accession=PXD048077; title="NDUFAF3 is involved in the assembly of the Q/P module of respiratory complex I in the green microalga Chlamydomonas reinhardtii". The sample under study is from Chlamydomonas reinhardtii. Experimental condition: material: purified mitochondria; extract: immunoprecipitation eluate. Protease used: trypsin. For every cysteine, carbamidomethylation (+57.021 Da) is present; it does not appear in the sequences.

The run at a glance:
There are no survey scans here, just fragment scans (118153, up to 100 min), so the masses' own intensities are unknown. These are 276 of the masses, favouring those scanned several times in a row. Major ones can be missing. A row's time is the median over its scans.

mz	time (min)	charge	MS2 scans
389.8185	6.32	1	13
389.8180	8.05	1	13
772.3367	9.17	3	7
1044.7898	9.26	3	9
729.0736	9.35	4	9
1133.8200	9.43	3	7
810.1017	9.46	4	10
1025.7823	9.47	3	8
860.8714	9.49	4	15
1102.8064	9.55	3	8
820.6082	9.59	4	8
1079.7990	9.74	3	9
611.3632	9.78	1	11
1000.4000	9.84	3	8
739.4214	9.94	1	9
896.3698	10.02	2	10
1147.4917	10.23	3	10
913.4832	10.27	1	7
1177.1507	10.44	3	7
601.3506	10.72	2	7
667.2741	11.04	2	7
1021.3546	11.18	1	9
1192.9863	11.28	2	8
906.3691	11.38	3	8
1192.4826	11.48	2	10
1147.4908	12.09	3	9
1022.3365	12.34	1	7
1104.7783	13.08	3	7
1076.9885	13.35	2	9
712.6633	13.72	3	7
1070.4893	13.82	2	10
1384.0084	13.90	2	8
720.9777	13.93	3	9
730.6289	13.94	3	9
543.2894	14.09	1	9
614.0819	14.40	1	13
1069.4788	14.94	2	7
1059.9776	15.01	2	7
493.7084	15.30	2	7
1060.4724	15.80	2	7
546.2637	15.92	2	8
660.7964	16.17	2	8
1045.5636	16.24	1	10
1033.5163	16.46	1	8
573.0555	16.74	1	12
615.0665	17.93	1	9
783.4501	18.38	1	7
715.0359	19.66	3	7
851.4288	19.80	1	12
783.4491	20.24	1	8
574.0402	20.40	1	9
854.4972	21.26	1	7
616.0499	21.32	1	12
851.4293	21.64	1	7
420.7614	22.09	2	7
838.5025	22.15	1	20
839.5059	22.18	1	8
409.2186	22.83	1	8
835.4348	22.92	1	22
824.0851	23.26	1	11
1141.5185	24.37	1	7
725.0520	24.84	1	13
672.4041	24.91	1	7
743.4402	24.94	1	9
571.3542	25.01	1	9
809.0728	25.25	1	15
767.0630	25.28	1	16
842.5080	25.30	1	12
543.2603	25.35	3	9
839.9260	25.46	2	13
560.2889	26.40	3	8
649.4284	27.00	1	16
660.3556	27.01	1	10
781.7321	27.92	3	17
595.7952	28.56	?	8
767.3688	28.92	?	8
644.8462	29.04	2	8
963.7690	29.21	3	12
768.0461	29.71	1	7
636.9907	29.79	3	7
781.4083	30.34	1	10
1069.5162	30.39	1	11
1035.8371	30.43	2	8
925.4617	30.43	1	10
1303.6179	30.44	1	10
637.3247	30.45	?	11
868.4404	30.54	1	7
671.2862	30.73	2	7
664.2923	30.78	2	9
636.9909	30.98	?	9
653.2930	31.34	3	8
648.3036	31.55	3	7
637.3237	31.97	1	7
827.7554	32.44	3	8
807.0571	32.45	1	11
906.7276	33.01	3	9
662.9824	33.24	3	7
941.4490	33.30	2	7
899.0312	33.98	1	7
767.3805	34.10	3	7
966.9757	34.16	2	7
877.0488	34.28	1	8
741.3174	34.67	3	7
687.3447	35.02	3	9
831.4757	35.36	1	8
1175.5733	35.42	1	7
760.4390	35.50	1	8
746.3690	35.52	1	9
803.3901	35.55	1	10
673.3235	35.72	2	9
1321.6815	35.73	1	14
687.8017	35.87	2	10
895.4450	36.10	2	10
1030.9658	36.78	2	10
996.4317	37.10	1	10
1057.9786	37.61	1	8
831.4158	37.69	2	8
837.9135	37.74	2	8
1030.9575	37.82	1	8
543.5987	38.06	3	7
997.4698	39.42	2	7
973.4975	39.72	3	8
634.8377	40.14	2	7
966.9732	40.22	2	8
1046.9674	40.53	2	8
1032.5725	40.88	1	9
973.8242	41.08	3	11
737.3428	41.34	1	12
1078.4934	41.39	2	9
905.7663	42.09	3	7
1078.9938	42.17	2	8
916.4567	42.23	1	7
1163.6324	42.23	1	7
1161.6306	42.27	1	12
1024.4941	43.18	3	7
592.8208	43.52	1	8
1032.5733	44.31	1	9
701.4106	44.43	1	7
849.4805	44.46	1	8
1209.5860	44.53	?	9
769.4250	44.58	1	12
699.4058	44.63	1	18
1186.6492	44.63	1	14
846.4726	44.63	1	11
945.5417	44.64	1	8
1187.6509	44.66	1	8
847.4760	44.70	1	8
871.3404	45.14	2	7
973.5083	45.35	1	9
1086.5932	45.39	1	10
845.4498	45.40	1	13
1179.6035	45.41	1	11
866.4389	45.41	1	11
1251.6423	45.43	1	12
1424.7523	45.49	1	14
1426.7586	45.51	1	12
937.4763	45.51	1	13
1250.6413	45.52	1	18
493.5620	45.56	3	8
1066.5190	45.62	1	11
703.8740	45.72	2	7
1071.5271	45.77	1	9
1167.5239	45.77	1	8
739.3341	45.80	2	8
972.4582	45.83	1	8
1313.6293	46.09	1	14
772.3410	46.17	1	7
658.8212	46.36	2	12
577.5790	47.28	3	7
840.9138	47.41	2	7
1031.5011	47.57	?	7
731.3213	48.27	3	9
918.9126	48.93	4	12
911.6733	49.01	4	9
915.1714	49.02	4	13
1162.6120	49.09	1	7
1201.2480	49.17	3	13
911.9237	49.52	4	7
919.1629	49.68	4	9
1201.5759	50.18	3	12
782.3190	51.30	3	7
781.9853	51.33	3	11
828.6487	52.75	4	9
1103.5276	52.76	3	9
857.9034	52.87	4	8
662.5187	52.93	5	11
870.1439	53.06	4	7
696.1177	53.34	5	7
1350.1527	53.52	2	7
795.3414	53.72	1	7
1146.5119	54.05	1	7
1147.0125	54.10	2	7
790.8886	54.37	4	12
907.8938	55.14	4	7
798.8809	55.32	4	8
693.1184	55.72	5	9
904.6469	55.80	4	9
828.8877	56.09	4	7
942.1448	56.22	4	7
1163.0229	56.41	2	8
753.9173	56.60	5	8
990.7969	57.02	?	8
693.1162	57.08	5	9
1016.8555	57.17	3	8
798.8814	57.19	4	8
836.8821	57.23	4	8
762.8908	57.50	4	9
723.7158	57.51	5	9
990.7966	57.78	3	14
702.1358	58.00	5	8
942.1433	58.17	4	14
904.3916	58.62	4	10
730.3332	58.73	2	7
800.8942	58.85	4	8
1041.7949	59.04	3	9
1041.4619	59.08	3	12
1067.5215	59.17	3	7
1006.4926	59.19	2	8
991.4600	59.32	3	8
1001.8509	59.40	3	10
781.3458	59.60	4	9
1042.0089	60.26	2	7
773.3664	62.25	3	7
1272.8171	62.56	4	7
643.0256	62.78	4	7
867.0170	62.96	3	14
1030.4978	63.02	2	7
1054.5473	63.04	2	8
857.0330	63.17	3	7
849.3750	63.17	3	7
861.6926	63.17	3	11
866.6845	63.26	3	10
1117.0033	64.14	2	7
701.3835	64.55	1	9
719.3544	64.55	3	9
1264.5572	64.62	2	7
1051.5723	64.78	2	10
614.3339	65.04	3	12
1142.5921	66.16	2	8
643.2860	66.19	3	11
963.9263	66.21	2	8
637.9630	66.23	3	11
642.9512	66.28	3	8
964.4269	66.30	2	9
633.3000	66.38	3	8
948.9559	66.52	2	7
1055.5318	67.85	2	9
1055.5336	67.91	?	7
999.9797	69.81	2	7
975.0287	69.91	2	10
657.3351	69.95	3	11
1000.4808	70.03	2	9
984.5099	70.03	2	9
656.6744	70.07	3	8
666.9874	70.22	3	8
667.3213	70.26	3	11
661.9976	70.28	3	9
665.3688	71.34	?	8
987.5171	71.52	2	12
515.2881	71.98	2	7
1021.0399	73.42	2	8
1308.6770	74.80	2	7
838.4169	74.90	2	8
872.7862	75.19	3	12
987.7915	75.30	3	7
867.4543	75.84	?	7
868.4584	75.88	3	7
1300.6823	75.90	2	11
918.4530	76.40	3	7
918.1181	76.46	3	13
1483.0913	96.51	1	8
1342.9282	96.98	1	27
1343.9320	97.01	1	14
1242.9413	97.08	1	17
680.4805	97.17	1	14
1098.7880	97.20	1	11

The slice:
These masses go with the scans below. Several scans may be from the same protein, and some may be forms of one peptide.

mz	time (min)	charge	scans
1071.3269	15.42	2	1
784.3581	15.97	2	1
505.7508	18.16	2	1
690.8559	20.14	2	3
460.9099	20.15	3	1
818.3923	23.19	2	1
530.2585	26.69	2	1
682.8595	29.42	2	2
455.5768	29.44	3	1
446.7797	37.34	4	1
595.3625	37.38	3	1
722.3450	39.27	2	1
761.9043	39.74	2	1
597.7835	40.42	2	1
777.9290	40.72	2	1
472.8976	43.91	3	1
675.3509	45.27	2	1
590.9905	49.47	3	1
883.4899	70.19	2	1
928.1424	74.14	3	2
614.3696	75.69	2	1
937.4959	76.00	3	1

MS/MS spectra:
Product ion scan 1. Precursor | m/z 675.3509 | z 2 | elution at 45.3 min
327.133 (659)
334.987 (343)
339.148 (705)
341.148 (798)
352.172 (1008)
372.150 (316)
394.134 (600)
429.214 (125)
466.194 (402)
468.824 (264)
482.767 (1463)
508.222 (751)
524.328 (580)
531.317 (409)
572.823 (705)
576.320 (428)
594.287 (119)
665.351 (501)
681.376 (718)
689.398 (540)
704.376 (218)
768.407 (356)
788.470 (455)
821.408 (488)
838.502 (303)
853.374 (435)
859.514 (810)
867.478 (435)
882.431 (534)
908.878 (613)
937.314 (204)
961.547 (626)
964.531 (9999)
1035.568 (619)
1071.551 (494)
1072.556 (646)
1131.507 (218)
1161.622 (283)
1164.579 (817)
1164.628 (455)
Candidate sequences:
- GQEAPVSYVMIR 99%
Peak labels:
327.133 (659) <?>
334.987 (343) <?>
339.148 (705) <?>
341.148 (798) <?>
352.172 (1008) <?>
372.150 (316) <?>
394.134 (600) <?>
429.214 (125) <?>
466.194 (402) <b5-NH3>
468.824 (264) <?>
482.767 (1463) <y8^2>
508.222 (751) <?>
524.328 (580) <?>
531.317 (409) <?>
572.823 (705) <?>
576.320 (428) <?>
594.287 (119) <?>
665.351 (501) <?>
681.376 (718) <y5>
689.398 (540) <?>
704.376 (218) <?>
768.407 (356) <y6>
788.470 (455) <?>
821.408 (488) <?>
838.502 (303) <?>
853.374 (435) <?>
859.514 (810) <?>
867.478 (435) <y7>
882.431 (534) <?>
908.878 (613) <?>
937.314 (204) <?>
961.547 (626) <?>
964.531 (9999) <y8>
1035.568 (619) <y9>
1071.551 (494) <?>
1072.556 (646) <?>
1131.507 (218) <?>
1161.622 (283) <?>
1164.579 (817) <?>
1164.628 (455) <?>

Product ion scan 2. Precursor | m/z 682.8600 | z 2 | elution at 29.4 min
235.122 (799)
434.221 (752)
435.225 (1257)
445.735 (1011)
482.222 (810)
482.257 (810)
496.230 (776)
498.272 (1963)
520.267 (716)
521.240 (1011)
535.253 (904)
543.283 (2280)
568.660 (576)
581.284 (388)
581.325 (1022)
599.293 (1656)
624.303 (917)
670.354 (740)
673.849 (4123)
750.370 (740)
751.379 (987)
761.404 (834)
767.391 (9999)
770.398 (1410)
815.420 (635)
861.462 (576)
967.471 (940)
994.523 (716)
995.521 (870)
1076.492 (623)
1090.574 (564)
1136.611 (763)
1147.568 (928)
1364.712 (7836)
Candidate sequences:
- EVAANLPHVMQR 90%
Peak labels:
235.122 (799) <?>
434.221 (752) <y3>
435.225 (1257) <?>
445.735 (1011) <?>
482.222 (810) <?>
482.257 (810) <?>
496.230 (776) <?>
498.272 (1963) <?>
520.267 (716) <?>
521.240 (1011) <?>
535.253 (904) <?>
543.283 (2280) <?>
568.660 (576) <?>
581.284 (388) <b6-NH3>
581.325 (1022) <?>
599.293 (1656) <?>
624.303 (917) <?>
670.354 (740) <y5>
673.849 (4123) <prec-H2O^2>
750.370 (740) <y6-NH3>
751.379 (987) <?>
761.404 (834) <?>
767.391 (9999) <y6>
770.398 (1410) <?>
815.420 (635) <b8-NH3>
861.462 (576) <?>
967.471 (940) <?>
994.523 (716) <y8>
995.521 (870) <y8+i>
1076.492 (623) <?>
1090.574 (564) <?>
1136.611 (763) <y10>
1147.568 (928) <?>
1364.712 (7836) <prec>

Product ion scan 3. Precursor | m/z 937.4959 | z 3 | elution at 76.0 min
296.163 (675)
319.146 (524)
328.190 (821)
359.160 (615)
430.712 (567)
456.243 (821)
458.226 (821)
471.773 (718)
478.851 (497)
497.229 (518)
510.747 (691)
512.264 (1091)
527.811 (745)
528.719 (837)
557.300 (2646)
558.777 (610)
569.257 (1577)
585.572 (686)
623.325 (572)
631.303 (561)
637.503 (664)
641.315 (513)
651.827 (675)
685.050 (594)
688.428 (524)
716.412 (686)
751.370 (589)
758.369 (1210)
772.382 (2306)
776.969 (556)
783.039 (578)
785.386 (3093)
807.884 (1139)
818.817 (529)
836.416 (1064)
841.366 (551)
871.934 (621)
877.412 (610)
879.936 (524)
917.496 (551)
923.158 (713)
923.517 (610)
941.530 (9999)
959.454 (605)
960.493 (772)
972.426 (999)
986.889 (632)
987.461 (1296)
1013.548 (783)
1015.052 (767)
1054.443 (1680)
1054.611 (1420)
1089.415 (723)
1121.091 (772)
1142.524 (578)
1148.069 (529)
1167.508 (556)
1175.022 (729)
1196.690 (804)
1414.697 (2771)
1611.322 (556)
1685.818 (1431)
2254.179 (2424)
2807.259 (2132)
Candidate sequences:
- VTGAEVPMPYAANLEAAALPQIDDIIK 90%
Peak labels:
296.163 (675) <?>
319.146 (524) <?>
328.190 (821) <?>
359.160 (615) <?>
430.712 (567) <?>
456.243 (821) <?>
458.226 (821) <b5>
471.773 (718) <?>
478.851 (497) <?>
497.229 (518) <?>
510.747 (691) <?>
512.264 (1091) <?>
527.811 (745) <y9^2>
528.719 (837) <?>
557.300 (2646) <?>
558.777 (610) <?>
569.257 (1577) <int. PQIDD>
585.572 (686) <?>
623.325 (572) <?>
631.303 (561) <?>
637.503 (664) <?>
641.315 (513) <?>
651.827 (675) <?>
685.050 (594) <?>
688.428 (524) <?>
716.412 (686) <y6>
751.370 (589) <?>
758.369 (1210) <?>
772.382 (2306) <?>
776.969 (556) <?>
783.039 (578) <?>
785.386 (3093) <b8>
807.884 (1139) <?>
818.817 (529) <?>
836.416 (1064) <?>
841.366 (551) <?>
871.934 (621) <?>
877.412 (610) <?>
879.936 (524) <?>
917.496 (551) <?>
923.158 (713) <?>
923.517 (610) <y8-H2O>
941.530 (9999) <y8>
959.454 (605) <?>
960.493 (772) <?>
972.426 (999) <?>
986.889 (632) <?>
987.461 (1296) <?>
1013.548 (783) <y19^2>
1015.052 (767) <?>
1054.443 (1680) <?>
1054.611 (1420) <y9>
1089.415 (723) <?>
1121.091 (772) <?>
1142.524 (578) <?>
1148.069 (529) <?>
1167.508 (556) <?>
1175.022 (729) <?>
1196.690 (804) <y11>
1414.697 (2771) <b14>
1611.322 (556) <?>
1685.818 (1431) <b17>
2254.179 (2424) <y21>
2807.259 (2132) <?>

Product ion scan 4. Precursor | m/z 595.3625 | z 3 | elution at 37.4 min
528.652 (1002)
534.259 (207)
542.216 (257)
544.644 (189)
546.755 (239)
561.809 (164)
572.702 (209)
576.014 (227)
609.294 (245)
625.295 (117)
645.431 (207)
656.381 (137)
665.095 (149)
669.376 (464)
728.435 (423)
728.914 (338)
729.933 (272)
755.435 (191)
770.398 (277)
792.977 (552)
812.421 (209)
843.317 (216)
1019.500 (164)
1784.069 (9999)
Candidate sequences:
- SIKPLDRDTLLASVKK 60%
Peak labels:
528.652 (1002) <y14^3>
534.259 (207) <?>
542.216 (257) <?>
544.644 (189) <?>
546.755 (239) <?>
561.809 (164) <b10-NH3^2>
572.702 (209) <?>
576.014 (227) <?>
609.294 (245) <?>
625.295 (117) <?>
645.431 (207) <y6>
656.381 (137) <?>
665.095 (149) <?>
669.376 (464) <?>
728.435 (423) <y13^2>
728.914 (338) <?>
729.933 (272) <?>
755.435 (191) <b14^2>
770.398 (277) <?>
792.977 (552) <?>
812.421 (209) <?>
843.317 (216) <?>
1019.500 (164) <?>
1784.069 (9999) <prec>

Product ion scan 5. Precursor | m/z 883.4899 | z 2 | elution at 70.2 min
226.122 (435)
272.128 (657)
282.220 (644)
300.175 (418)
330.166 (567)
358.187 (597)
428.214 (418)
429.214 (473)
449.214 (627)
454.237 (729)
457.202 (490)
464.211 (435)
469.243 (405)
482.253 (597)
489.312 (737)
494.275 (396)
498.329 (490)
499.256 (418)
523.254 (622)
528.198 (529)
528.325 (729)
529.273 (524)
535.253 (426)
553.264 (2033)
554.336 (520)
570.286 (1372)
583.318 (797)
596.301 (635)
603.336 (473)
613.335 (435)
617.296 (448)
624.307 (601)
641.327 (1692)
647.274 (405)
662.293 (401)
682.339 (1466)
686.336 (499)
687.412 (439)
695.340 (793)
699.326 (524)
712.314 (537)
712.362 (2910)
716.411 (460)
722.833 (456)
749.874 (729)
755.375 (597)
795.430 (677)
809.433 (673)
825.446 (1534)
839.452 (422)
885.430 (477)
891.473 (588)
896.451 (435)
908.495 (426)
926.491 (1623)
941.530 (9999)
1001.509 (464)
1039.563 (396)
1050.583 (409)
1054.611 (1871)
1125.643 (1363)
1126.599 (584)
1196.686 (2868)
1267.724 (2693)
Relative to scan 3, this peptide measures about 1044.50 Da lighter. Shared peaks include scan 3's y6, y8, y9 and y11. Shifted by that mass: that scan's b17 to 641.327 (b7 here).
Candidate sequences:
- AANLEAAALPQIDDIIK 90%
Peak labels:
226.122 (435) <?>
272.128 (657) <?>
282.220 (644) <?>
300.175 (418) <?>
330.166 (567) <?>
358.187 (597) <?>
428.214 (418) <int. ANLE>
429.214 (473) <?>
449.214 (627) <?>
454.237 (729) <?>
457.202 (490) <?>
464.211 (435) <?>
469.243 (405) <?>
482.253 (597) <?>
489.312 (737) <?>
494.275 (396) <?>
498.329 (490) <?>
499.256 (418) <b5>
523.254 (622) <?>
528.198 (529) <?>
528.325 (729) <?>
529.273 (524) <?>
535.253 (426) <?>
553.264 (2033) <b6-NH3>
554.336 (520) <?>
570.286 (1372) <b6>
583.318 (797) <?>
596.301 (635) <?>
603.336 (473) <y5>
613.335 (435) <?>
617.296 (448) <?>
624.307 (601) <b7-NH3>
641.327 (1692) <b7>
647.274 (405) <?>
662.293 (401) <?>
682.339 (1466) <int. PQIDDI>
686.336 (499) <?>
687.412 (439) <?>
695.340 (793) <b8-NH3>
699.326 (524) <?>
712.314 (537) <?>
712.362 (2910) <b8>
716.411 (460) <y6>
722.833 (456) <?>
749.874 (729) <?>
755.375 (597) <?>
795.430 (677) <?>
809.433 (673) <?>
825.446 (1534) <b9>
839.452 (422) <y16-NH3^2>
885.430 (477) <?>
891.473 (588) <?>
896.451 (435) <?>
908.495 (426) <?>
926.491 (1623) <?>
941.530 (9999) <y8>
1001.509 (464) <?>
1039.563 (396) <?>
1050.583 (409) <?>
1054.611 (1871) <y9>
1125.643 (1363) <y10>
1126.599 (584) <?>
1196.686 (2868) <y11>
1267.724 (2693) <y12>

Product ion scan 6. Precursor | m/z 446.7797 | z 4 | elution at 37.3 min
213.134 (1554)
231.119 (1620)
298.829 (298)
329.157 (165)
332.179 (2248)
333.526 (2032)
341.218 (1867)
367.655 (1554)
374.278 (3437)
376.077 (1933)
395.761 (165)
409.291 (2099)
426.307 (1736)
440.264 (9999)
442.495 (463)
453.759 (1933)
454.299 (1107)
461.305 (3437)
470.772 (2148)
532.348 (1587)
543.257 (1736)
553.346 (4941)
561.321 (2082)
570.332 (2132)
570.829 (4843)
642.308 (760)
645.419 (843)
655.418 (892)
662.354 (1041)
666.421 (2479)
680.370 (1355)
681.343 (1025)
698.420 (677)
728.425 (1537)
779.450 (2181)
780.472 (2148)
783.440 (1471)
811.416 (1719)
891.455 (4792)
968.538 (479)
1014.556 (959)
Candidate sequences:
- SIKPLDRDTLLASVKK 90%
Peak labels:
213.134 (1554) <?>
231.119 (1620) <?>
298.829 (298) <?>
329.157 (165) <?>
332.179 (2248) <?>
333.526 (2032) <?>
341.218 (1867) <?>
367.655 (1554) <?>
374.278 (3437) <y3>
376.077 (1933) <?>
395.761 (165) <?>
409.291 (2099) <?>
426.307 (1736) <?>
440.264 (9999) <?>
442.495 (463) <?>
453.759 (1933) <?>
454.299 (1107) <?>
461.305 (3437) <y4>
470.772 (2148) <?>
532.348 (1587) <y5>
543.257 (1736) <?>
553.346 (4941) <?>
561.321 (2082) <b10-H2O^2>
570.332 (2132) <b10^2>
570.829 (4843) <?>
642.308 (760) <?>
645.419 (843) <y6>
655.418 (892) <?>
662.354 (1041) <?>
666.421 (2479) <?>
680.370 (1355) <?>
681.343 (1025) <?>
698.420 (677) <?>
728.425 (1537) <y13^2>
779.450 (2181) <?>
780.472 (2148) <?>
783.440 (1471) <?>
811.416 (1719) <?>
891.455 (4792) <?>
968.538 (479) <?>
1014.556 (959) <?>

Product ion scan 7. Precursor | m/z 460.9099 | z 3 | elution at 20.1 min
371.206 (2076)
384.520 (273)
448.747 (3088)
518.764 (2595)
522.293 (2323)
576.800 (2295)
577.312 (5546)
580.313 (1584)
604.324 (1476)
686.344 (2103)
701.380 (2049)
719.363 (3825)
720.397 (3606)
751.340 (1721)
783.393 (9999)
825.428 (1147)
Candidate sequences:
- EVAANLPHVM(ox)QR 35%
Peak labels:
371.206 (2076) <?>
384.520 (273) <?>
448.747 (3088) <y7^2>
518.764 (2595) <?>
522.293 (2323) <?>
576.800 (2295) <y10^2>
577.312 (5546) <?>
580.313 (1584) <b6-H2O>
604.324 (1476) <?>
686.344 (2103) <y5>
701.380 (2049) <?>
719.363 (3825) <?>
720.397 (3606) <?>
751.340 (1721) <?>
783.393 (9999) <y6>
825.428 (1147) <?>

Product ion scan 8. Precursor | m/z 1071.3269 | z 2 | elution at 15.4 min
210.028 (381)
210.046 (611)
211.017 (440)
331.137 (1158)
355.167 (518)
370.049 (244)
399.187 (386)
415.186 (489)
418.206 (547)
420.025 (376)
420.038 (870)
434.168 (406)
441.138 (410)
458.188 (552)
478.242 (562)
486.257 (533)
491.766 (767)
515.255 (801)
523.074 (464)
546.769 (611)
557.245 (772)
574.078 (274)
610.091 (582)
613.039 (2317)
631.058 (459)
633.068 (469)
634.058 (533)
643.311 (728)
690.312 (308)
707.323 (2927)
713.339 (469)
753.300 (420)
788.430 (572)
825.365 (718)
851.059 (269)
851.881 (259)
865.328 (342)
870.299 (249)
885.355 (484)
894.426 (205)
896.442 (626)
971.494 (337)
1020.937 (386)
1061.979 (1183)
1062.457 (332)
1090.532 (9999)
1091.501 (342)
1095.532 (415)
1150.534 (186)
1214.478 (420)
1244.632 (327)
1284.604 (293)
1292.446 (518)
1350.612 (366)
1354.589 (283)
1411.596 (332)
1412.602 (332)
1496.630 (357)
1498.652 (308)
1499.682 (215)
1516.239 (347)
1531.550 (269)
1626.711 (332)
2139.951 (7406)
Candidate sequences: no confident match

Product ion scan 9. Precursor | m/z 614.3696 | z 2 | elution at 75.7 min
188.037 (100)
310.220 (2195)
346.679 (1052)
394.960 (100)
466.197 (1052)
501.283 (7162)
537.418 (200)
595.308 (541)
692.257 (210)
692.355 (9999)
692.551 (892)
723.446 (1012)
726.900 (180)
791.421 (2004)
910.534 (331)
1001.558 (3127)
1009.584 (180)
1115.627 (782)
Candidate sequences:
- LLPLVPLFCR 90%
Peak labels:
188.037 (100) <?>
310.220 (2195) <?>
346.679 (1052) <y5^2>
394.960 (100) <?>
466.197 (1052) <?>
501.283 (7162) <y8^2>
537.418 (200) <?>
595.308 (541) <?>
692.257 (210) <?>
692.355 (9999) <y5>
692.551 (892) <?>
723.446 (1012) <?>
726.900 (180) <?>
791.421 (2004) <y6>
910.534 (331) <?>
1001.558 (3127) <y8>
1009.584 (180) <?>
1115.627 (782) <?>

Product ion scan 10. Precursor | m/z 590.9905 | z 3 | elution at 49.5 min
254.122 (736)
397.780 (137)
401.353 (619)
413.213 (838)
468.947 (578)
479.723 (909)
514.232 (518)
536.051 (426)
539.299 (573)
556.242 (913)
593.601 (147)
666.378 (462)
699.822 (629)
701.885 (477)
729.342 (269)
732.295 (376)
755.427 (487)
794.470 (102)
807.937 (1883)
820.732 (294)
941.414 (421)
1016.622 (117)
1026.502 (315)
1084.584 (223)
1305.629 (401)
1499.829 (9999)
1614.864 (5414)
Candidate sequences:
- GVDPAEADKVDSLILTK 90%
Peak labels:
254.122 (736) <?>
397.780 (137) <?>
401.353 (619) <?>
413.213 (838) <?>
468.947 (578) <?>
479.723 (909) <?>
514.232 (518) <?>
536.051 (426) <?>
539.299 (573) <?>
556.242 (913) <?>
593.601 (147) <?>
666.378 (462) <y12^2>
699.822 (629) <?>
701.885 (477) <y13^2>
729.342 (269) <?>
732.295 (376) <?>
755.427 (487) <?>
794.470 (102) <?>
807.937 (1883) <y15^2>
820.732 (294) <?>
941.414 (421) <?>
1016.622 (117) <y9>
1026.502 (315) <?>
1084.584 (223) <?>
1305.629 (401) <?>
1499.829 (9999) <y14>
1614.864 (5414) <y15>

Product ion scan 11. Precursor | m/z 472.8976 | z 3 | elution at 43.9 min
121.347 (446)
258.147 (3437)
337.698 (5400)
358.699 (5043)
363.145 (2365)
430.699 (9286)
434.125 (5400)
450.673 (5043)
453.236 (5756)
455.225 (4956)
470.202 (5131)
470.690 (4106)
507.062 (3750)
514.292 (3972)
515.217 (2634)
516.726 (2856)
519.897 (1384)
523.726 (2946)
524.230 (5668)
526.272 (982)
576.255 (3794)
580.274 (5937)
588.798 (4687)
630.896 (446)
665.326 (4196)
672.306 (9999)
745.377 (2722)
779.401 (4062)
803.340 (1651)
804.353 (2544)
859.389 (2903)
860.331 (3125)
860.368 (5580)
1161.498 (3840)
Candidate sequences:
- SGLLWGMSDSAHR 99%
Peak labels:
121.347 (446) <?>
258.147 (3437) <b3>
337.698 (5400) <?>
358.699 (5043) <?>
363.145 (2365) <?>
430.699 (9286) <?>
434.125 (5400) <?>
450.673 (5043) <?>
453.236 (5756) <?>
455.225 (4956) <?>
470.202 (5131) <?>
470.690 (4106) <?>
507.062 (3750) <?>
514.292 (3972) <?>
515.217 (2634) <y9-NH3^2>
516.726 (2856) <?>
519.897 (1384) <?>
523.726 (2946) <y9^2>
524.230 (5668) <?>
526.272 (982) <?>
576.255 (3794) <?>
580.274 (5937) <y10^2>
588.798 (4687) <?>
630.896 (446) <?>
665.326 (4196) <y12^2>
672.306 (9999) <y6>
745.377 (2722) <b7>
779.401 (4062) <?>
803.340 (1651) <y7>
804.353 (2544) <?>
859.389 (2903) <?>
860.331 (3125) <?>
860.368 (5580) <y8>
1161.498 (3840) <?>

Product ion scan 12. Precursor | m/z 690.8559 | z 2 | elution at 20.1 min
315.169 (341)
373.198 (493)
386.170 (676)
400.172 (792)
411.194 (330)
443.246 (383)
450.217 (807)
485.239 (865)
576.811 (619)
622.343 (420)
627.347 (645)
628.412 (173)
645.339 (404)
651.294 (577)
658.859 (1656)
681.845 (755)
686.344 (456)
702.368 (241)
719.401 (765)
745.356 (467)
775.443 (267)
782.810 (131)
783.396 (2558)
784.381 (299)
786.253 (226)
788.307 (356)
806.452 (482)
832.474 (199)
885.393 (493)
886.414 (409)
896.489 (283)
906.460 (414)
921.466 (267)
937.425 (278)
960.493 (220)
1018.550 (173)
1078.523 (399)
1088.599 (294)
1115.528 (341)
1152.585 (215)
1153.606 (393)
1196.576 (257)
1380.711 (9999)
Relative to scan 2, this peptide measures about 15.99 Da heavier. Shifted by that mass: scan 2's y3 to 450.217, y5 to 686.344, y6 to 783.396, y10 to 1152.585.
Candidate sequences:
- EVAANLPHVM(ox)QR 99%
Peak labels:
315.169 (341) <?>
373.198 (493) <?>
386.170 (676) <?>
400.172 (792) <?>
411.194 (330) <?>
443.246 (383) <?>
450.217 (807) <y3>
485.239 (865) <b5>
576.811 (619) <y10^2>
622.343 (420) <y5-CH4SO>
627.347 (645) <?>
628.412 (173) <?>
645.339 (404) <?>
651.294 (577) <?>
658.859 (1656) <prec-CH4SO^2>
681.845 (755) <prec-H2O^2>
686.344 (456) <y5>
702.368 (241) <?>
719.401 (765) <y6-CH4SO>
745.356 (467) <?>
775.443 (267) <?>
782.810 (131) <?>
783.396 (2558) <y6>
784.381 (299) <?>
786.253 (226) <?>
788.307 (356) <?>
806.452 (482) <?>
832.474 (199) <?>
885.393 (493) <?>
886.414 (409) <?>
896.489 (283) <y7>
906.460 (414) <?>
921.466 (267) <?>
937.425 (278) <?>
960.493 (220) <?>
1018.550 (173) <?>
1078.523 (399) <b10>
1088.599 (294) <y10-CH4SO>
1115.528 (341) <?>
1152.585 (215) <y10>
1153.606 (393) <?>
1196.576 (257) <?>
1380.711 (9999) <prec>

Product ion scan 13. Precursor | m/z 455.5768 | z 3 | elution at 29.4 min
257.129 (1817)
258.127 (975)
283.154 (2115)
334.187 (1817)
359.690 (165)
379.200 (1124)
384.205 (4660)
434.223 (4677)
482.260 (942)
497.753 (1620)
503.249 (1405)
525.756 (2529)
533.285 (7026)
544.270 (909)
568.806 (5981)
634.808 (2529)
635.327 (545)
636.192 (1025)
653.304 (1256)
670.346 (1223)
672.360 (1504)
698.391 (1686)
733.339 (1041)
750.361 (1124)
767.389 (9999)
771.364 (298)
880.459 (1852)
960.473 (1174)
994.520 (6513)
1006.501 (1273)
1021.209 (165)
Same neutral mass as scan 2, at another charge and at about the same time. The peaks in common include that scan's y3, y5, y6 and y8.
Candidate sequences:
- EVAANLPHVMQR 99%
Peak labels:
257.129 (1817) <?>
258.127 (975) <?>
283.154 (2115) <?>
334.187 (1817) <int. PHV>
359.690 (165) <?>
379.200 (1124) <?>
384.205 (4660) <y6^2>
434.223 (4677) <y3>
482.260 (942) <?>
497.753 (1620) <?>
503.249 (1405) <?>
525.756 (2529) <?>
533.285 (7026) <y4>
544.270 (909) <?>
568.806 (5981) <y10^2>
634.808 (2529) <?>
635.327 (545) <?>
636.192 (1025) <?>
653.304 (1256) <?>
670.346 (1223) <y5>
672.360 (1504) <?>
698.391 (1686) <?>
733.339 (1041) <?>
750.361 (1124) <y6-NH3>
767.389 (9999) <y6>
771.364 (298) <?>
880.459 (1852) <?>
960.473 (1174) <?>
994.520 (6513) <y8>
1006.501 (1273) <?>
1021.209 (165) <?>

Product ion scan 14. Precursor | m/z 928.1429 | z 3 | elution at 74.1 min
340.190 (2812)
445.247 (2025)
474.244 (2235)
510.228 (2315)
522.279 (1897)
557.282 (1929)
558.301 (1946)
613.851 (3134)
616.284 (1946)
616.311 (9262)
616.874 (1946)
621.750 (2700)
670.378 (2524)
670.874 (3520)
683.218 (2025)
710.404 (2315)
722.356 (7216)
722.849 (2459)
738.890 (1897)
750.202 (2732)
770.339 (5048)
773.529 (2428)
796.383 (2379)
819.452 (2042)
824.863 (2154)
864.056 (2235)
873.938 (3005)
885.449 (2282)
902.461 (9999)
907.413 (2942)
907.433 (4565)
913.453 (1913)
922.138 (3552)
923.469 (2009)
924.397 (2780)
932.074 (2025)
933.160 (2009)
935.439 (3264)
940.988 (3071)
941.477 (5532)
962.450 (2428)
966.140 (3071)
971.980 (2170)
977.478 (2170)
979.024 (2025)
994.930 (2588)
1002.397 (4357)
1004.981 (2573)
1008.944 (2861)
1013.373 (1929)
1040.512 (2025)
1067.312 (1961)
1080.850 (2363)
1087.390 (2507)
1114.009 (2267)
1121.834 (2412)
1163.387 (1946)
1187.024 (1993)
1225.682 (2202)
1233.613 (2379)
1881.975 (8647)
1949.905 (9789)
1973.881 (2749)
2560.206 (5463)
Candidate sequences:
- VTLENPTFPIINPDPNITDAVTNMR 90%
Peak labels:
340.190 (2812) <?>
445.247 (2025) <?>
474.244 (2235) <?>
510.228 (2315) <?>
522.279 (1897) <?>
557.282 (1929) <b5>
558.301 (1946) <?>
613.851 (3134) <?>
616.284 (1946) <?>
616.311 (9262) <y11^2>
616.874 (1946) <?>
621.750 (2700) <?>
670.378 (2524) <?>
670.874 (3520) <?>
683.218 (2025) <?>
710.404 (2315) <?>
722.356 (7216) <y13^2>
722.849 (2459) <?>
738.890 (1897) <?>
750.202 (2732) <?>
770.339 (5048) <?>
773.529 (2428) <?>
796.383 (2379) <?>
819.452 (2042) <?>
824.863 (2154) <?>
864.056 (2235) <?>
873.938 (3005) <?>
885.449 (2282) <b8-NH3>
902.461 (9999) <b8>
907.413 (2942) <?>
907.433 (4565) <y8>
913.453 (1913) <?>
922.138 (3552) <prec-H2O^3>
923.469 (2009) <?>
924.397 (2780) <?>
932.074 (2025) <?>
933.160 (2009) <?>
935.439 (3264) <?>
940.988 (3071) <y17^2>
941.477 (5532) <?>
962.450 (2428) <?>
966.140 (3071) <?>
971.980 (2170) <?>
977.478 (2170) <?>
979.024 (2025) <?>
994.930 (2588) <?>
1002.397 (4357) <?>
1004.981 (2573) <?>
1008.944 (2861) <?>
1013.373 (1929) <?>
1040.512 (2025) <?>
1067.312 (1961) <?>
1080.850 (2363) <?>
1087.390 (2507) <?>
1114.009 (2267) <?>
1121.834 (2412) <?>
1163.387 (1946) <?>
1187.024 (1993) <?>
1225.682 (2202) <b11>
1233.613 (2379) <?>
1881.975 (8647) <?>
1949.905 (9789) <?>
1973.881 (2749) <?>
2560.206 (5463) <?>

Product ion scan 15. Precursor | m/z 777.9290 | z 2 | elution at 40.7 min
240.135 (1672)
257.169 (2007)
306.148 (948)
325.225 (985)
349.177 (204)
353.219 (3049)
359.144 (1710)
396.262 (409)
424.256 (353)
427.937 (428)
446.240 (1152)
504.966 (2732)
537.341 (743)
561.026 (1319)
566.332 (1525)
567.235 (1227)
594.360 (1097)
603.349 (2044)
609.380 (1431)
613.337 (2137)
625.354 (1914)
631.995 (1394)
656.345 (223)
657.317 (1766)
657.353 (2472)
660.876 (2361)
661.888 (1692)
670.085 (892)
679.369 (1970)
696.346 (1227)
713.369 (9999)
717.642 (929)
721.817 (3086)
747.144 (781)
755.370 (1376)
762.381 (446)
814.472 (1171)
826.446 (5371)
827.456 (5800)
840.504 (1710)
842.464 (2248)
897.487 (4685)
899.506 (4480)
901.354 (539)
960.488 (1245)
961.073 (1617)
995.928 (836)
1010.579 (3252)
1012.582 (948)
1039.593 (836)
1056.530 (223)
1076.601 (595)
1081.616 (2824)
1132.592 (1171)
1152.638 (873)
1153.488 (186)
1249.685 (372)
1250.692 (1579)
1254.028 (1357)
Candidate sequences:
- AYAPAALALGPQQQR 99%
Peak labels:
240.135 (1672) <int. APA>
257.169 (2007) <?>
306.148 (948) <b3>
325.225 (985) <?>
349.177 (204) <?>
353.219 (3049) <int. PAAL>
359.144 (1710) <?>
396.262 (409) <?>
424.256 (353) <int. PAALA>
427.937 (428) <?>
446.240 (1152) <?>
504.966 (2732) <?>
537.341 (743) <int. PAALAL>
561.026 (1319) <?>
566.332 (1525) <?>
567.235 (1227) <?>
594.360 (1097) <?>
603.349 (2044) <?>
609.380 (1431) <?>
613.337 (2137) <?>
625.354 (1914) <y12^2>
631.995 (1394) <?>
656.345 (223) <y5>
657.317 (1766) <?>
657.353 (2472) <?>
660.876 (2361) <y13^2>
661.888 (1692) <?>
670.085 (892) <?>
679.369 (1970) <?>
696.346 (1227) <y6-NH3>
713.369 (9999) <y6>
717.642 (929) <?>
721.817 (3086) <?>
747.144 (781) <?>
755.370 (1376) <?>
762.381 (446) <?>
814.472 (1171) <?>
826.446 (5371) <y7>
827.456 (5800) <?>
840.504 (1710) <?>
842.464 (2248) <b9>
897.487 (4685) <y8>
899.506 (4480) <b10>
901.354 (539) <?>
960.488 (1245) <?>
961.073 (1617) <?>
995.928 (836) <?>
1010.579 (3252) <y9>
1012.582 (948) <?>
1039.593 (836) <?>
1056.530 (223) <?>
1076.601 (595) <?>
1081.616 (2824) <y10>
1132.592 (1171) <?>
1152.638 (873) <y11>
1153.488 (186) <?>
1249.685 (372) <y12>
1250.692 (1579) <?>
1254.028 (1357) <?>

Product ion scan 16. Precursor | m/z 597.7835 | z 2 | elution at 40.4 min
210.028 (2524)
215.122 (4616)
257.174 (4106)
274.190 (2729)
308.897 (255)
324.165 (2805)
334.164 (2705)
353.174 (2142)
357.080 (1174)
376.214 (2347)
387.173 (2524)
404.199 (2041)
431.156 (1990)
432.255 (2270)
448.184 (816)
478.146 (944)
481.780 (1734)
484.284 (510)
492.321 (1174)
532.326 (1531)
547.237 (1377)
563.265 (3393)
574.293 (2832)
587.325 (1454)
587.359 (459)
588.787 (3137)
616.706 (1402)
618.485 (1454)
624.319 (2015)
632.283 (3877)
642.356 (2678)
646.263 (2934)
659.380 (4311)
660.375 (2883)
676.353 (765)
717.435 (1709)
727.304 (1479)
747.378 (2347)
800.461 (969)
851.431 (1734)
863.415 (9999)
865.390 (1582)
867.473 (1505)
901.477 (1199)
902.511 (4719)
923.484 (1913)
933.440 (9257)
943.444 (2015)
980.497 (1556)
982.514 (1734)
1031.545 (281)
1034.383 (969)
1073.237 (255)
Candidate sequences:
- NFADAIECVR 99%
Peak labels:
210.028 (2524) <?>
215.122 (4616) <?>
257.174 (4106) <?>
274.190 (2729) <y2>
308.897 (255) <?>
324.165 (2805) <?>
334.164 (2705) <?>
353.174 (2142) <?>
357.080 (1174) <?>
376.214 (2347) <?>
387.173 (2524) <?>
404.199 (2041) <?>
431.156 (1990) <b4-NH3>
432.255 (2270) <?>
448.184 (816) <b4>
478.146 (944) <?>
481.780 (1734) <?>
484.284 (510) <?>
492.321 (1174) <?>
532.326 (1531) <?>
547.237 (1377) <?>
563.265 (3393) <y4>
574.293 (2832) <?>
587.325 (1454) <?>
587.359 (459) <?>
588.787 (3137) <prec-H2O^2>
616.706 (1402) <?>
618.485 (1454) <?>
624.319 (2015) <?>
632.283 (3877) <?>
642.356 (2678) <?>
646.263 (2934) <?>
659.380 (4311) <?>
660.375 (2883) <?>
676.353 (765) <y5>
717.435 (1709) <?>
727.304 (1479) <?>
747.378 (2347) <y6>
800.461 (969) <?>
851.431 (1734) <?>
863.415 (9999) <?>
865.390 (1582) <?>
867.473 (1505) <?>
901.477 (1199) <?>
902.511 (4719) <?>
923.484 (1913) <?>
933.440 (9257) <y8>
943.444 (2015) <?>
980.497 (1556) <?>
982.514 (1734) <?>
1031.545 (281) <?>
1034.383 (969) <?>
1073.237 (255) <?>

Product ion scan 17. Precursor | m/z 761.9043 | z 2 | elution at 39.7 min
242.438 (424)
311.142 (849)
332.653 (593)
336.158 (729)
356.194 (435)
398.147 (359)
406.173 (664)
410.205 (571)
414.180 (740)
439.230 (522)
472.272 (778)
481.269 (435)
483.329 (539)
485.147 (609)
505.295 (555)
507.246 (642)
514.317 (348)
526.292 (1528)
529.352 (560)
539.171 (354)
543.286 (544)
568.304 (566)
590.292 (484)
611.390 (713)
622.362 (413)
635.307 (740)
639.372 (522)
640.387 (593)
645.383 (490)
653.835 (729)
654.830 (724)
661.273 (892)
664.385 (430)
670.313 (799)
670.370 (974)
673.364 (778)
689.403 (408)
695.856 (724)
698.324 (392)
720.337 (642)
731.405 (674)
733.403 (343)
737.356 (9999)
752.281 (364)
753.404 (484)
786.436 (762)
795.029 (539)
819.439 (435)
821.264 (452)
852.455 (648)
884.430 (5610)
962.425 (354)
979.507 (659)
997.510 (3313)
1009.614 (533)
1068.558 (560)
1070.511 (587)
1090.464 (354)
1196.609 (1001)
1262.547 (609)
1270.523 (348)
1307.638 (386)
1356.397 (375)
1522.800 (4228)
Candidate sequences:
- VVQQALFPSNTYR 99%
Peak labels:
242.438 (424) <?>
311.142 (849) <?>
332.653 (593) <?>
336.158 (729) <?>
356.194 (435) <int. VQQ>
398.147 (359) <?>
406.173 (664) <?>
410.205 (571) <?>
414.180 (740) <?>
439.230 (522) <y3>
472.272 (778) <?>
481.269 (435) <?>
483.329 (539) <?>
485.147 (609) <?>
505.295 (555) <?>
507.246 (642) <?>
514.317 (348) <?>
526.292 (1528) <b5>
529.352 (560) <?>
539.171 (354) <?>
543.286 (544) <?>
568.304 (566) <?>
590.292 (484) <y10-NH3^2>
611.390 (713) <a6>
622.362 (413) <b6-NH3>
635.307 (740) <?>
639.372 (522) <b6>
640.387 (593) <?>
645.383 (490) <?>
653.835 (729) <y11-H2O^2>
654.830 (724) <?>
661.273 (892) <?>
664.385 (430) <?>
670.313 (799) <?>
670.370 (974) <?>
673.364 (778) <?>
689.403 (408) <?>
695.856 (724) <?>
698.324 (392) <?>
720.337 (642) <y6-NH3>
731.405 (674) <?>
733.403 (343) <?>
737.356 (9999) <y6>
752.281 (364) <?>
753.404 (484) <prec-NH3^2>
786.436 (762) <b7>
795.029 (539) <?>
819.439 (435) <?>
821.264 (452) <?>
852.455 (648) <?>
884.430 (5610) <y7>
962.425 (354) <?>
979.507 (659) <y8-H2O>
997.510 (3313) <y8>
1009.614 (533) <?>
1068.558 (560) <y9>
1070.511 (587) <?>
1090.464 (354) <?>
1196.609 (1001) <y10>
1262.547 (609) <?>
1270.523 (348) <?>
1307.638 (386) <y11-NH3>
1356.397 (375) <?>
1522.800 (4228) <prec>

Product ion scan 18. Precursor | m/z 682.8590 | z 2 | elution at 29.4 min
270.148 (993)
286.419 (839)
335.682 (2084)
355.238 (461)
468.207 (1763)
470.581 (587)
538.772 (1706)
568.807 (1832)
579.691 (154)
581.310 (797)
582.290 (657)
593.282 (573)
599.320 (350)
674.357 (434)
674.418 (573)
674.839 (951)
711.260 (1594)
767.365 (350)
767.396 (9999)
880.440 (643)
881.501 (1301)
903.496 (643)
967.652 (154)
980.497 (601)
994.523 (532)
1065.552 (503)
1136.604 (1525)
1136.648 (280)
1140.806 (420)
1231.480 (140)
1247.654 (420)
Same precursor as scan 2 and at about the same time. The peaks in common include scan 2's y6, y8 and y10.
Candidate sequences:
- EVAANLPHVMQR 90%
Peak labels:
270.148 (993) <?>
286.419 (839) <?>
335.682 (2084) <?>
355.238 (461) <?>
468.207 (1763) <b5-NH3>
470.581 (587) <?>
538.772 (1706) <?>
568.807 (1832) <y10^2>
579.691 (154) <?>
581.310 (797) <?>
582.290 (657) <?>
593.282 (573) <int. PHVMQ>
599.320 (350) <?>
674.357 (434) <prec-NH3^2>
674.418 (573) <?>
674.839 (951) <?>
711.260 (1594) <?>
767.365 (350) <?>
767.396 (9999) <y6>
880.440 (643) <?>
881.501 (1301) <?>
903.496 (643) <?>
967.652 (154) <?>
980.497 (601) <?>
994.523 (532) <y8>
1065.552 (503) <y9>
1136.604 (1525) <y10>
1136.648 (280) <?>
1140.806 (420) <?>
1231.480 (140) <?>
1247.654 (420) <?>

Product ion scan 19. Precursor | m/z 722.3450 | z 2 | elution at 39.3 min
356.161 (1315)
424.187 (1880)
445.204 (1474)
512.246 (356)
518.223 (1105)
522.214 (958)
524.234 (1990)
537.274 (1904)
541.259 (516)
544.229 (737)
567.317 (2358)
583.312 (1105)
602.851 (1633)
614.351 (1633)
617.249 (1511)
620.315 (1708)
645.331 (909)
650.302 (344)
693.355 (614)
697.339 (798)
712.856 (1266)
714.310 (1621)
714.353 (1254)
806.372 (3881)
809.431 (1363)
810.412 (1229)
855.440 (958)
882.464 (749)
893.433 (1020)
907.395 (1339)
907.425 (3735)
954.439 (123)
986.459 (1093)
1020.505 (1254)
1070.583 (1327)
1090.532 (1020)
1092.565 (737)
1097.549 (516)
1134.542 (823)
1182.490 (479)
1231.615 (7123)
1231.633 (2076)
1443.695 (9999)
Candidate sequences:
- PDPNITDAVTNMR 99%
Peak labels:
356.161 (1315) <?>
424.187 (1880) <b4>
445.204 (1474) <y8-H2O^2>
512.246 (356) <?>
518.223 (1105) <?>
522.214 (958) <?>
524.234 (1990) <?>
537.274 (1904) <b5>
541.259 (516) <int. PNITD>
544.229 (737) <?>
567.317 (2358) <?>
583.312 (1105) <?>
602.851 (1633) <?>
614.351 (1633) <?>
617.249 (1511) <?>
620.315 (1708) <y5>
645.331 (909) <?>
650.302 (344) <?>
693.355 (614) <?>
697.339 (798) <?>
712.856 (1266) <?>
714.310 (1621) <?>
714.353 (1254) <?>
806.372 (3881) <y7>
809.431 (1363) <?>
810.412 (1229) <?>
855.440 (958) <?>
882.464 (749) <?>
893.433 (1020) <?>
907.395 (1339) <?>
907.425 (3735) <y8>
954.439 (123) <?>
986.459 (1093) <?>
1020.505 (1254) <y9>
1070.583 (1327) <?>
1090.532 (1020) <?>
1092.565 (737) <?>
1097.549 (516) <?>
1134.542 (823) <y10>
1182.490 (479) <?>
1231.615 (7123) <y11>
1231.633 (2076) <?>
1443.695 (9999) <?>

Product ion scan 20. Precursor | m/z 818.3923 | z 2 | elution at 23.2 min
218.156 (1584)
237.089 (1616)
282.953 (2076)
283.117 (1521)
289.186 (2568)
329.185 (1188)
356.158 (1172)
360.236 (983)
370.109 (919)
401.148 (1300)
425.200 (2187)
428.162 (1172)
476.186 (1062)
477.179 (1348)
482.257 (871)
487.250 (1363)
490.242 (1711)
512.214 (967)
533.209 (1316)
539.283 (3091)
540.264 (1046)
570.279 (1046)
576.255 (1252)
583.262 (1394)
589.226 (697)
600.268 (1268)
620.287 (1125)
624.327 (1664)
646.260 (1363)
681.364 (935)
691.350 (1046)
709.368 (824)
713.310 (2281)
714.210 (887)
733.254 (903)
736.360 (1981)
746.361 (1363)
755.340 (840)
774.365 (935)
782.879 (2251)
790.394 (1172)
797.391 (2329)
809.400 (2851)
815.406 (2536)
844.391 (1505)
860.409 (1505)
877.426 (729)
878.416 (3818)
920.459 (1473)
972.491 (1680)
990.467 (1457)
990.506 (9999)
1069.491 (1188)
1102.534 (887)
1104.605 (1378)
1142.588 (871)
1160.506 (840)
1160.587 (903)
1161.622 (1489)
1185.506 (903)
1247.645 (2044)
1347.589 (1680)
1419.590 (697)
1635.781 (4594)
Candidate sequences:
- AGMESGIISGGHSYAAK 99%
Peak labels:
218.156 (1584) <?>
237.089 (1616) <?>
282.953 (2076) <?>
283.117 (1521) <?>
289.186 (2568) <y3>
329.185 (1188) <?>
356.158 (1172) <?>
360.236 (983) <?>
370.109 (919) <?>
401.148 (1300) <?>
425.200 (2187) <?>
428.162 (1172) <?>
476.186 (1062) <b5>
477.179 (1348) <?>
482.257 (871) <?>
487.250 (1363) <y10-NH3^2>
490.242 (1711) <?>
512.214 (967) <?>
533.209 (1316) <b6>
539.283 (3091) <y5>
540.264 (1046) <b12-H2O^2>
570.279 (1046) <?>
576.255 (1252) <?>
583.262 (1394) <?>
589.226 (697) <?>
600.268 (1268) <?>
620.287 (1125) <?>
624.327 (1664) <y13^2>
646.260 (1363) <?>
681.364 (935) <?>
691.350 (1046) <?>
709.368 (824) <?>
713.310 (2281) <?>
714.210 (887) <?>
733.254 (903) <?>
736.360 (1981) <?>
746.361 (1363) <?>
755.340 (840) <?>
774.365 (935) <y16-NH3^2>
782.879 (2251) <y16^2>
790.394 (1172) <y8>
797.391 (2329) <?>
809.400 (2851) <prec-H2O^2>
815.406 (2536) <?>
844.391 (1505) <?>
860.409 (1505) <y9-NH3>
877.426 (729) <y9>
878.416 (3818) <?>
920.459 (1473) <?>
972.491 (1680) <y10-H2O>
990.467 (1457) <?>
990.506 (9999) <y10>
1069.491 (1188) <?>
1102.534 (887) <?>
1104.605 (1378) <?>
1142.588 (871) <y12-H2O>
1160.506 (840) <?>
1160.587 (903) <y12>
1161.622 (1489) <?>
1185.506 (903) <?>
1247.645 (2044) <y13>
1347.589 (1680) <b14>
1419.590 (697) <?>
1635.781 (4594) <prec>

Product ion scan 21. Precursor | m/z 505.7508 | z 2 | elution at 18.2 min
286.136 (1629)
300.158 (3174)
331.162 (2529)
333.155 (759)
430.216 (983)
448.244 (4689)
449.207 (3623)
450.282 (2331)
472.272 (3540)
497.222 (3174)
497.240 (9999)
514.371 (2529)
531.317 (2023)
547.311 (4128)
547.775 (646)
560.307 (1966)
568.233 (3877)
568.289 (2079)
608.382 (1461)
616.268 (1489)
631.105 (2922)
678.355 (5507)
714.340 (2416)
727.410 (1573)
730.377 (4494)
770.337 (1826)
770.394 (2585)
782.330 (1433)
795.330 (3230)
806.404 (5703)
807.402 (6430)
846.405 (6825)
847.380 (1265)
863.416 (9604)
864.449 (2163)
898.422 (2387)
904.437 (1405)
Candidate sequences:
- FGQMVAETK 99%
Peak labels:
286.136 (1629) <?>
300.158 (3174) <int. VAE>
331.162 (2529) <y6-NH3^2>
333.155 (759) <b3>
430.216 (983) <?>
448.244 (4689) <y4>
449.207 (3623) <?>
450.282 (2331) <?>
472.272 (3540) <?>
497.222 (3174) <?>
497.240 (9999) <prec-NH3^2>
514.371 (2529) <?>
531.317 (2023) <?>
547.311 (4128) <y5>
547.775 (646) <?>
560.307 (1966) <?>
568.233 (3877) <?>
568.289 (2079) <?>
608.382 (1461) <?>
616.268 (1489) <?>
631.105 (2922) <?>
678.355 (5507) <y6>
714.340 (2416) <?>
727.410 (1573) <?>
730.377 (4494) <?>
770.337 (1826) <?>
770.394 (2585) <?>
782.330 (1433) <?>
795.330 (3230) <?>
806.404 (5703) <y7>
807.402 (6430) <?>
846.405 (6825) <y8-NH3>
847.380 (1265) <b8-NH3>
863.416 (9604) <y8>
864.449 (2163) <?>
898.422 (2387) <?>
904.437 (1405) <?>

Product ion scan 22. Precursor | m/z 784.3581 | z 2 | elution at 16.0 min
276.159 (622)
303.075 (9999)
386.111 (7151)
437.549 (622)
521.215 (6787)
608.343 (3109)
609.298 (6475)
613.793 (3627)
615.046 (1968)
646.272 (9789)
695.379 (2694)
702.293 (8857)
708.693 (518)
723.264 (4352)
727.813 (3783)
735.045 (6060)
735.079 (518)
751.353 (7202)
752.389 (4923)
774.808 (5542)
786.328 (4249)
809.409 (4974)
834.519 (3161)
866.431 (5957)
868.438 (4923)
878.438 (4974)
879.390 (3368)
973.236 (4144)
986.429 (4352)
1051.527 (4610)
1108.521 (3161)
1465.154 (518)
Candidate sequences:
- LEGCGNAGGGSGQYLK 99%
Peak labels:
276.159 (622) <?>
303.075 (9999) <?>
386.111 (7151) <?>
437.549 (622) <?>
521.215 (6787) <?>
608.343 (3109) <y5>
609.298 (6475) <?>
613.793 (3627) <?>
615.046 (1968) <?>
646.272 (9789) <?>
695.379 (2694) <y6>
702.293 (8857) <b7>
708.693 (518) <?>
723.264 (4352) <?>
727.813 (3783) <y15^2>
735.045 (6060) <?>
735.079 (518) <?>
751.353 (7202) <?>
752.389 (4923) <y7>
774.808 (5542) <?>
786.328 (4249) <?>
809.409 (4974) <y8>
834.519 (3161) <?>
866.431 (5957) <y9>
868.438 (4923) <?>
878.438 (4974) <?>
879.390 (3368) <?>
973.236 (4144) <?>
986.429 (4352) <?>
1051.527 (4610) <y11>
1108.521 (3161) <y12>
1465.154 (518) <?>

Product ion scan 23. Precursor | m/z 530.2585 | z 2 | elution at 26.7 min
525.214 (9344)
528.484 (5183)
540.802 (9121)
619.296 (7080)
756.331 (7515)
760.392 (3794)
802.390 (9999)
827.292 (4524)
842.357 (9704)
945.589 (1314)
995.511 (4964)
Candidate sequences: not identified

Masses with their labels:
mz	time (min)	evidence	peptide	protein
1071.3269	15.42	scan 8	unassigned	-
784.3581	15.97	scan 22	LEGCGNAGGGSGQYLK	protein-S-isoprenylcysteine alpha-carbonyl methylesterase (A0A2K3DU97)
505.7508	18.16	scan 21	FGQMVAETK	Peptidase M16C associated domain-containing protein (A0A2K3E651)
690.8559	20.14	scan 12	EVAANLPHVM(ox)QR	NADH:ubiquinone oxidoreductase 20,9 kD-like subunit (Q6UP28)
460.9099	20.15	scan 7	EVAANLPHVM(ox)QR (only a guess)	NADH:ubiquinone oxidoreductase 20,9 kD-like subunit (Q6UP28), if the peptide is right
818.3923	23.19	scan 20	AGMESGIISGGHSYAAK	Peptidase M16C associated domain-containing protein (A0A2K3E651)
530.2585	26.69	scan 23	unassigned	-
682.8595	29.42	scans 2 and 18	EVAANLPHVMQR	NADH:ubiquinone oxidoreductase 20,9 kD-like subunit (Q6UP28)
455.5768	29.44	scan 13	EVAANLPHVMQR	NADH:ubiquinone oxidoreductase 20,9 kD-like subunit (Q6UP28)
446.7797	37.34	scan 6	SIKPLDRDTLLASVKK	Pyruvate dehydrogenase E1 component subunit beta (A8JBC6)
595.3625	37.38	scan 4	SIKPLDRDTLLASVKK (uncertain)	Pyruvate dehydrogenase E1 component subunit beta (A8JBC6), if the peptide is right
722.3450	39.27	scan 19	PDPNITDAVTNMR	NADH:ubiquinone oxidoreductase 20,9 kD-like subunit (Q6UP28)
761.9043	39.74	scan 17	VVQQALFPSNTYR	Peptidase M16C associated domain-containing protein (A0A2K3E651)
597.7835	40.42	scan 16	NFADAIECVR	Peptidase M16C associated domain-containing protein (A0A2K3E651)
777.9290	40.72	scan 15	AYAPAALALGPQQQR	protein-S-isoprenylcysteine alpha-carbonyl methylesterase (A0A2K3DU97)
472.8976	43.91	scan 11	SGLLWGMSDSAHR	NADH:ubiquinone oxidoreductase 20,9 kD-like subunit (Q6UP28)
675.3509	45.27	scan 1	GQEAPVSYVMIR	Peptidase M16C associated domain-containing protein (A0A2K3E651)
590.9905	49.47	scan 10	GVDPAEADKVDSLILTK	Peptidase M16C associated domain-containing protein (A0A2K3E651)
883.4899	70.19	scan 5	AANLEAAALPQIDDIIK	Pyruvate dehydrogenase E1 component subunit beta (A8JBC6)
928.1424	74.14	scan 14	VTLENPTFPIINPDPNITDAVTNMR	NADH:ubiquinone oxidoreductase 20,9 kD-like subunit (Q6UP28)
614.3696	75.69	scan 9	LLPLVPLFCR	Peptidase M16C associated domain-containing protein (A0A2K3E651)
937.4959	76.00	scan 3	VTGAEVPMPYAANLEAAALPQIDDIIK	Pyruvate dehydrogenase E1 component subunit beta (A8JBC6)

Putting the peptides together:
- Scans 1, 9, 10, 16, 17, 20 and 21: 7 peptides of Peptidase M16C associated domain-containing protein (CHLRE_01g020918v5, A0A2K3E651). These scans cover residues 264-276, 450-466, 672-681, 718-729, 759-784 and 1047-1056 of its 1088 residues.
- Scans 2, 11, 12, 13, 14, 18 and 19: 4 peptides of NADH:ubiquinone oxidoreductase 20,9 kD-like subunit (CHLRE_06g267200v5, Q6UP28). These scans cover residues 19-43, 85-97 and 107-118 of its 121 residues. Scan 7 may belong here too.
- Scans 3, 5 and 6: 3 peptides of Pyruvate dehydrogenase E1 component subunit beta (CHLRE_16g677026v5, A8JBC6). These scans cover residues 267-282 and 321-347 of its 353 residues. Scan 4 may belong here too.
- Scans 15 and 22: 2 peptides of protein-S-isoprenylcysteine alpha-carbonyl methylesterase (CHLRE_04g221000v5, A0A2K3DU97). These scans cover residues 508-523 and 574-588 of its 781 residues.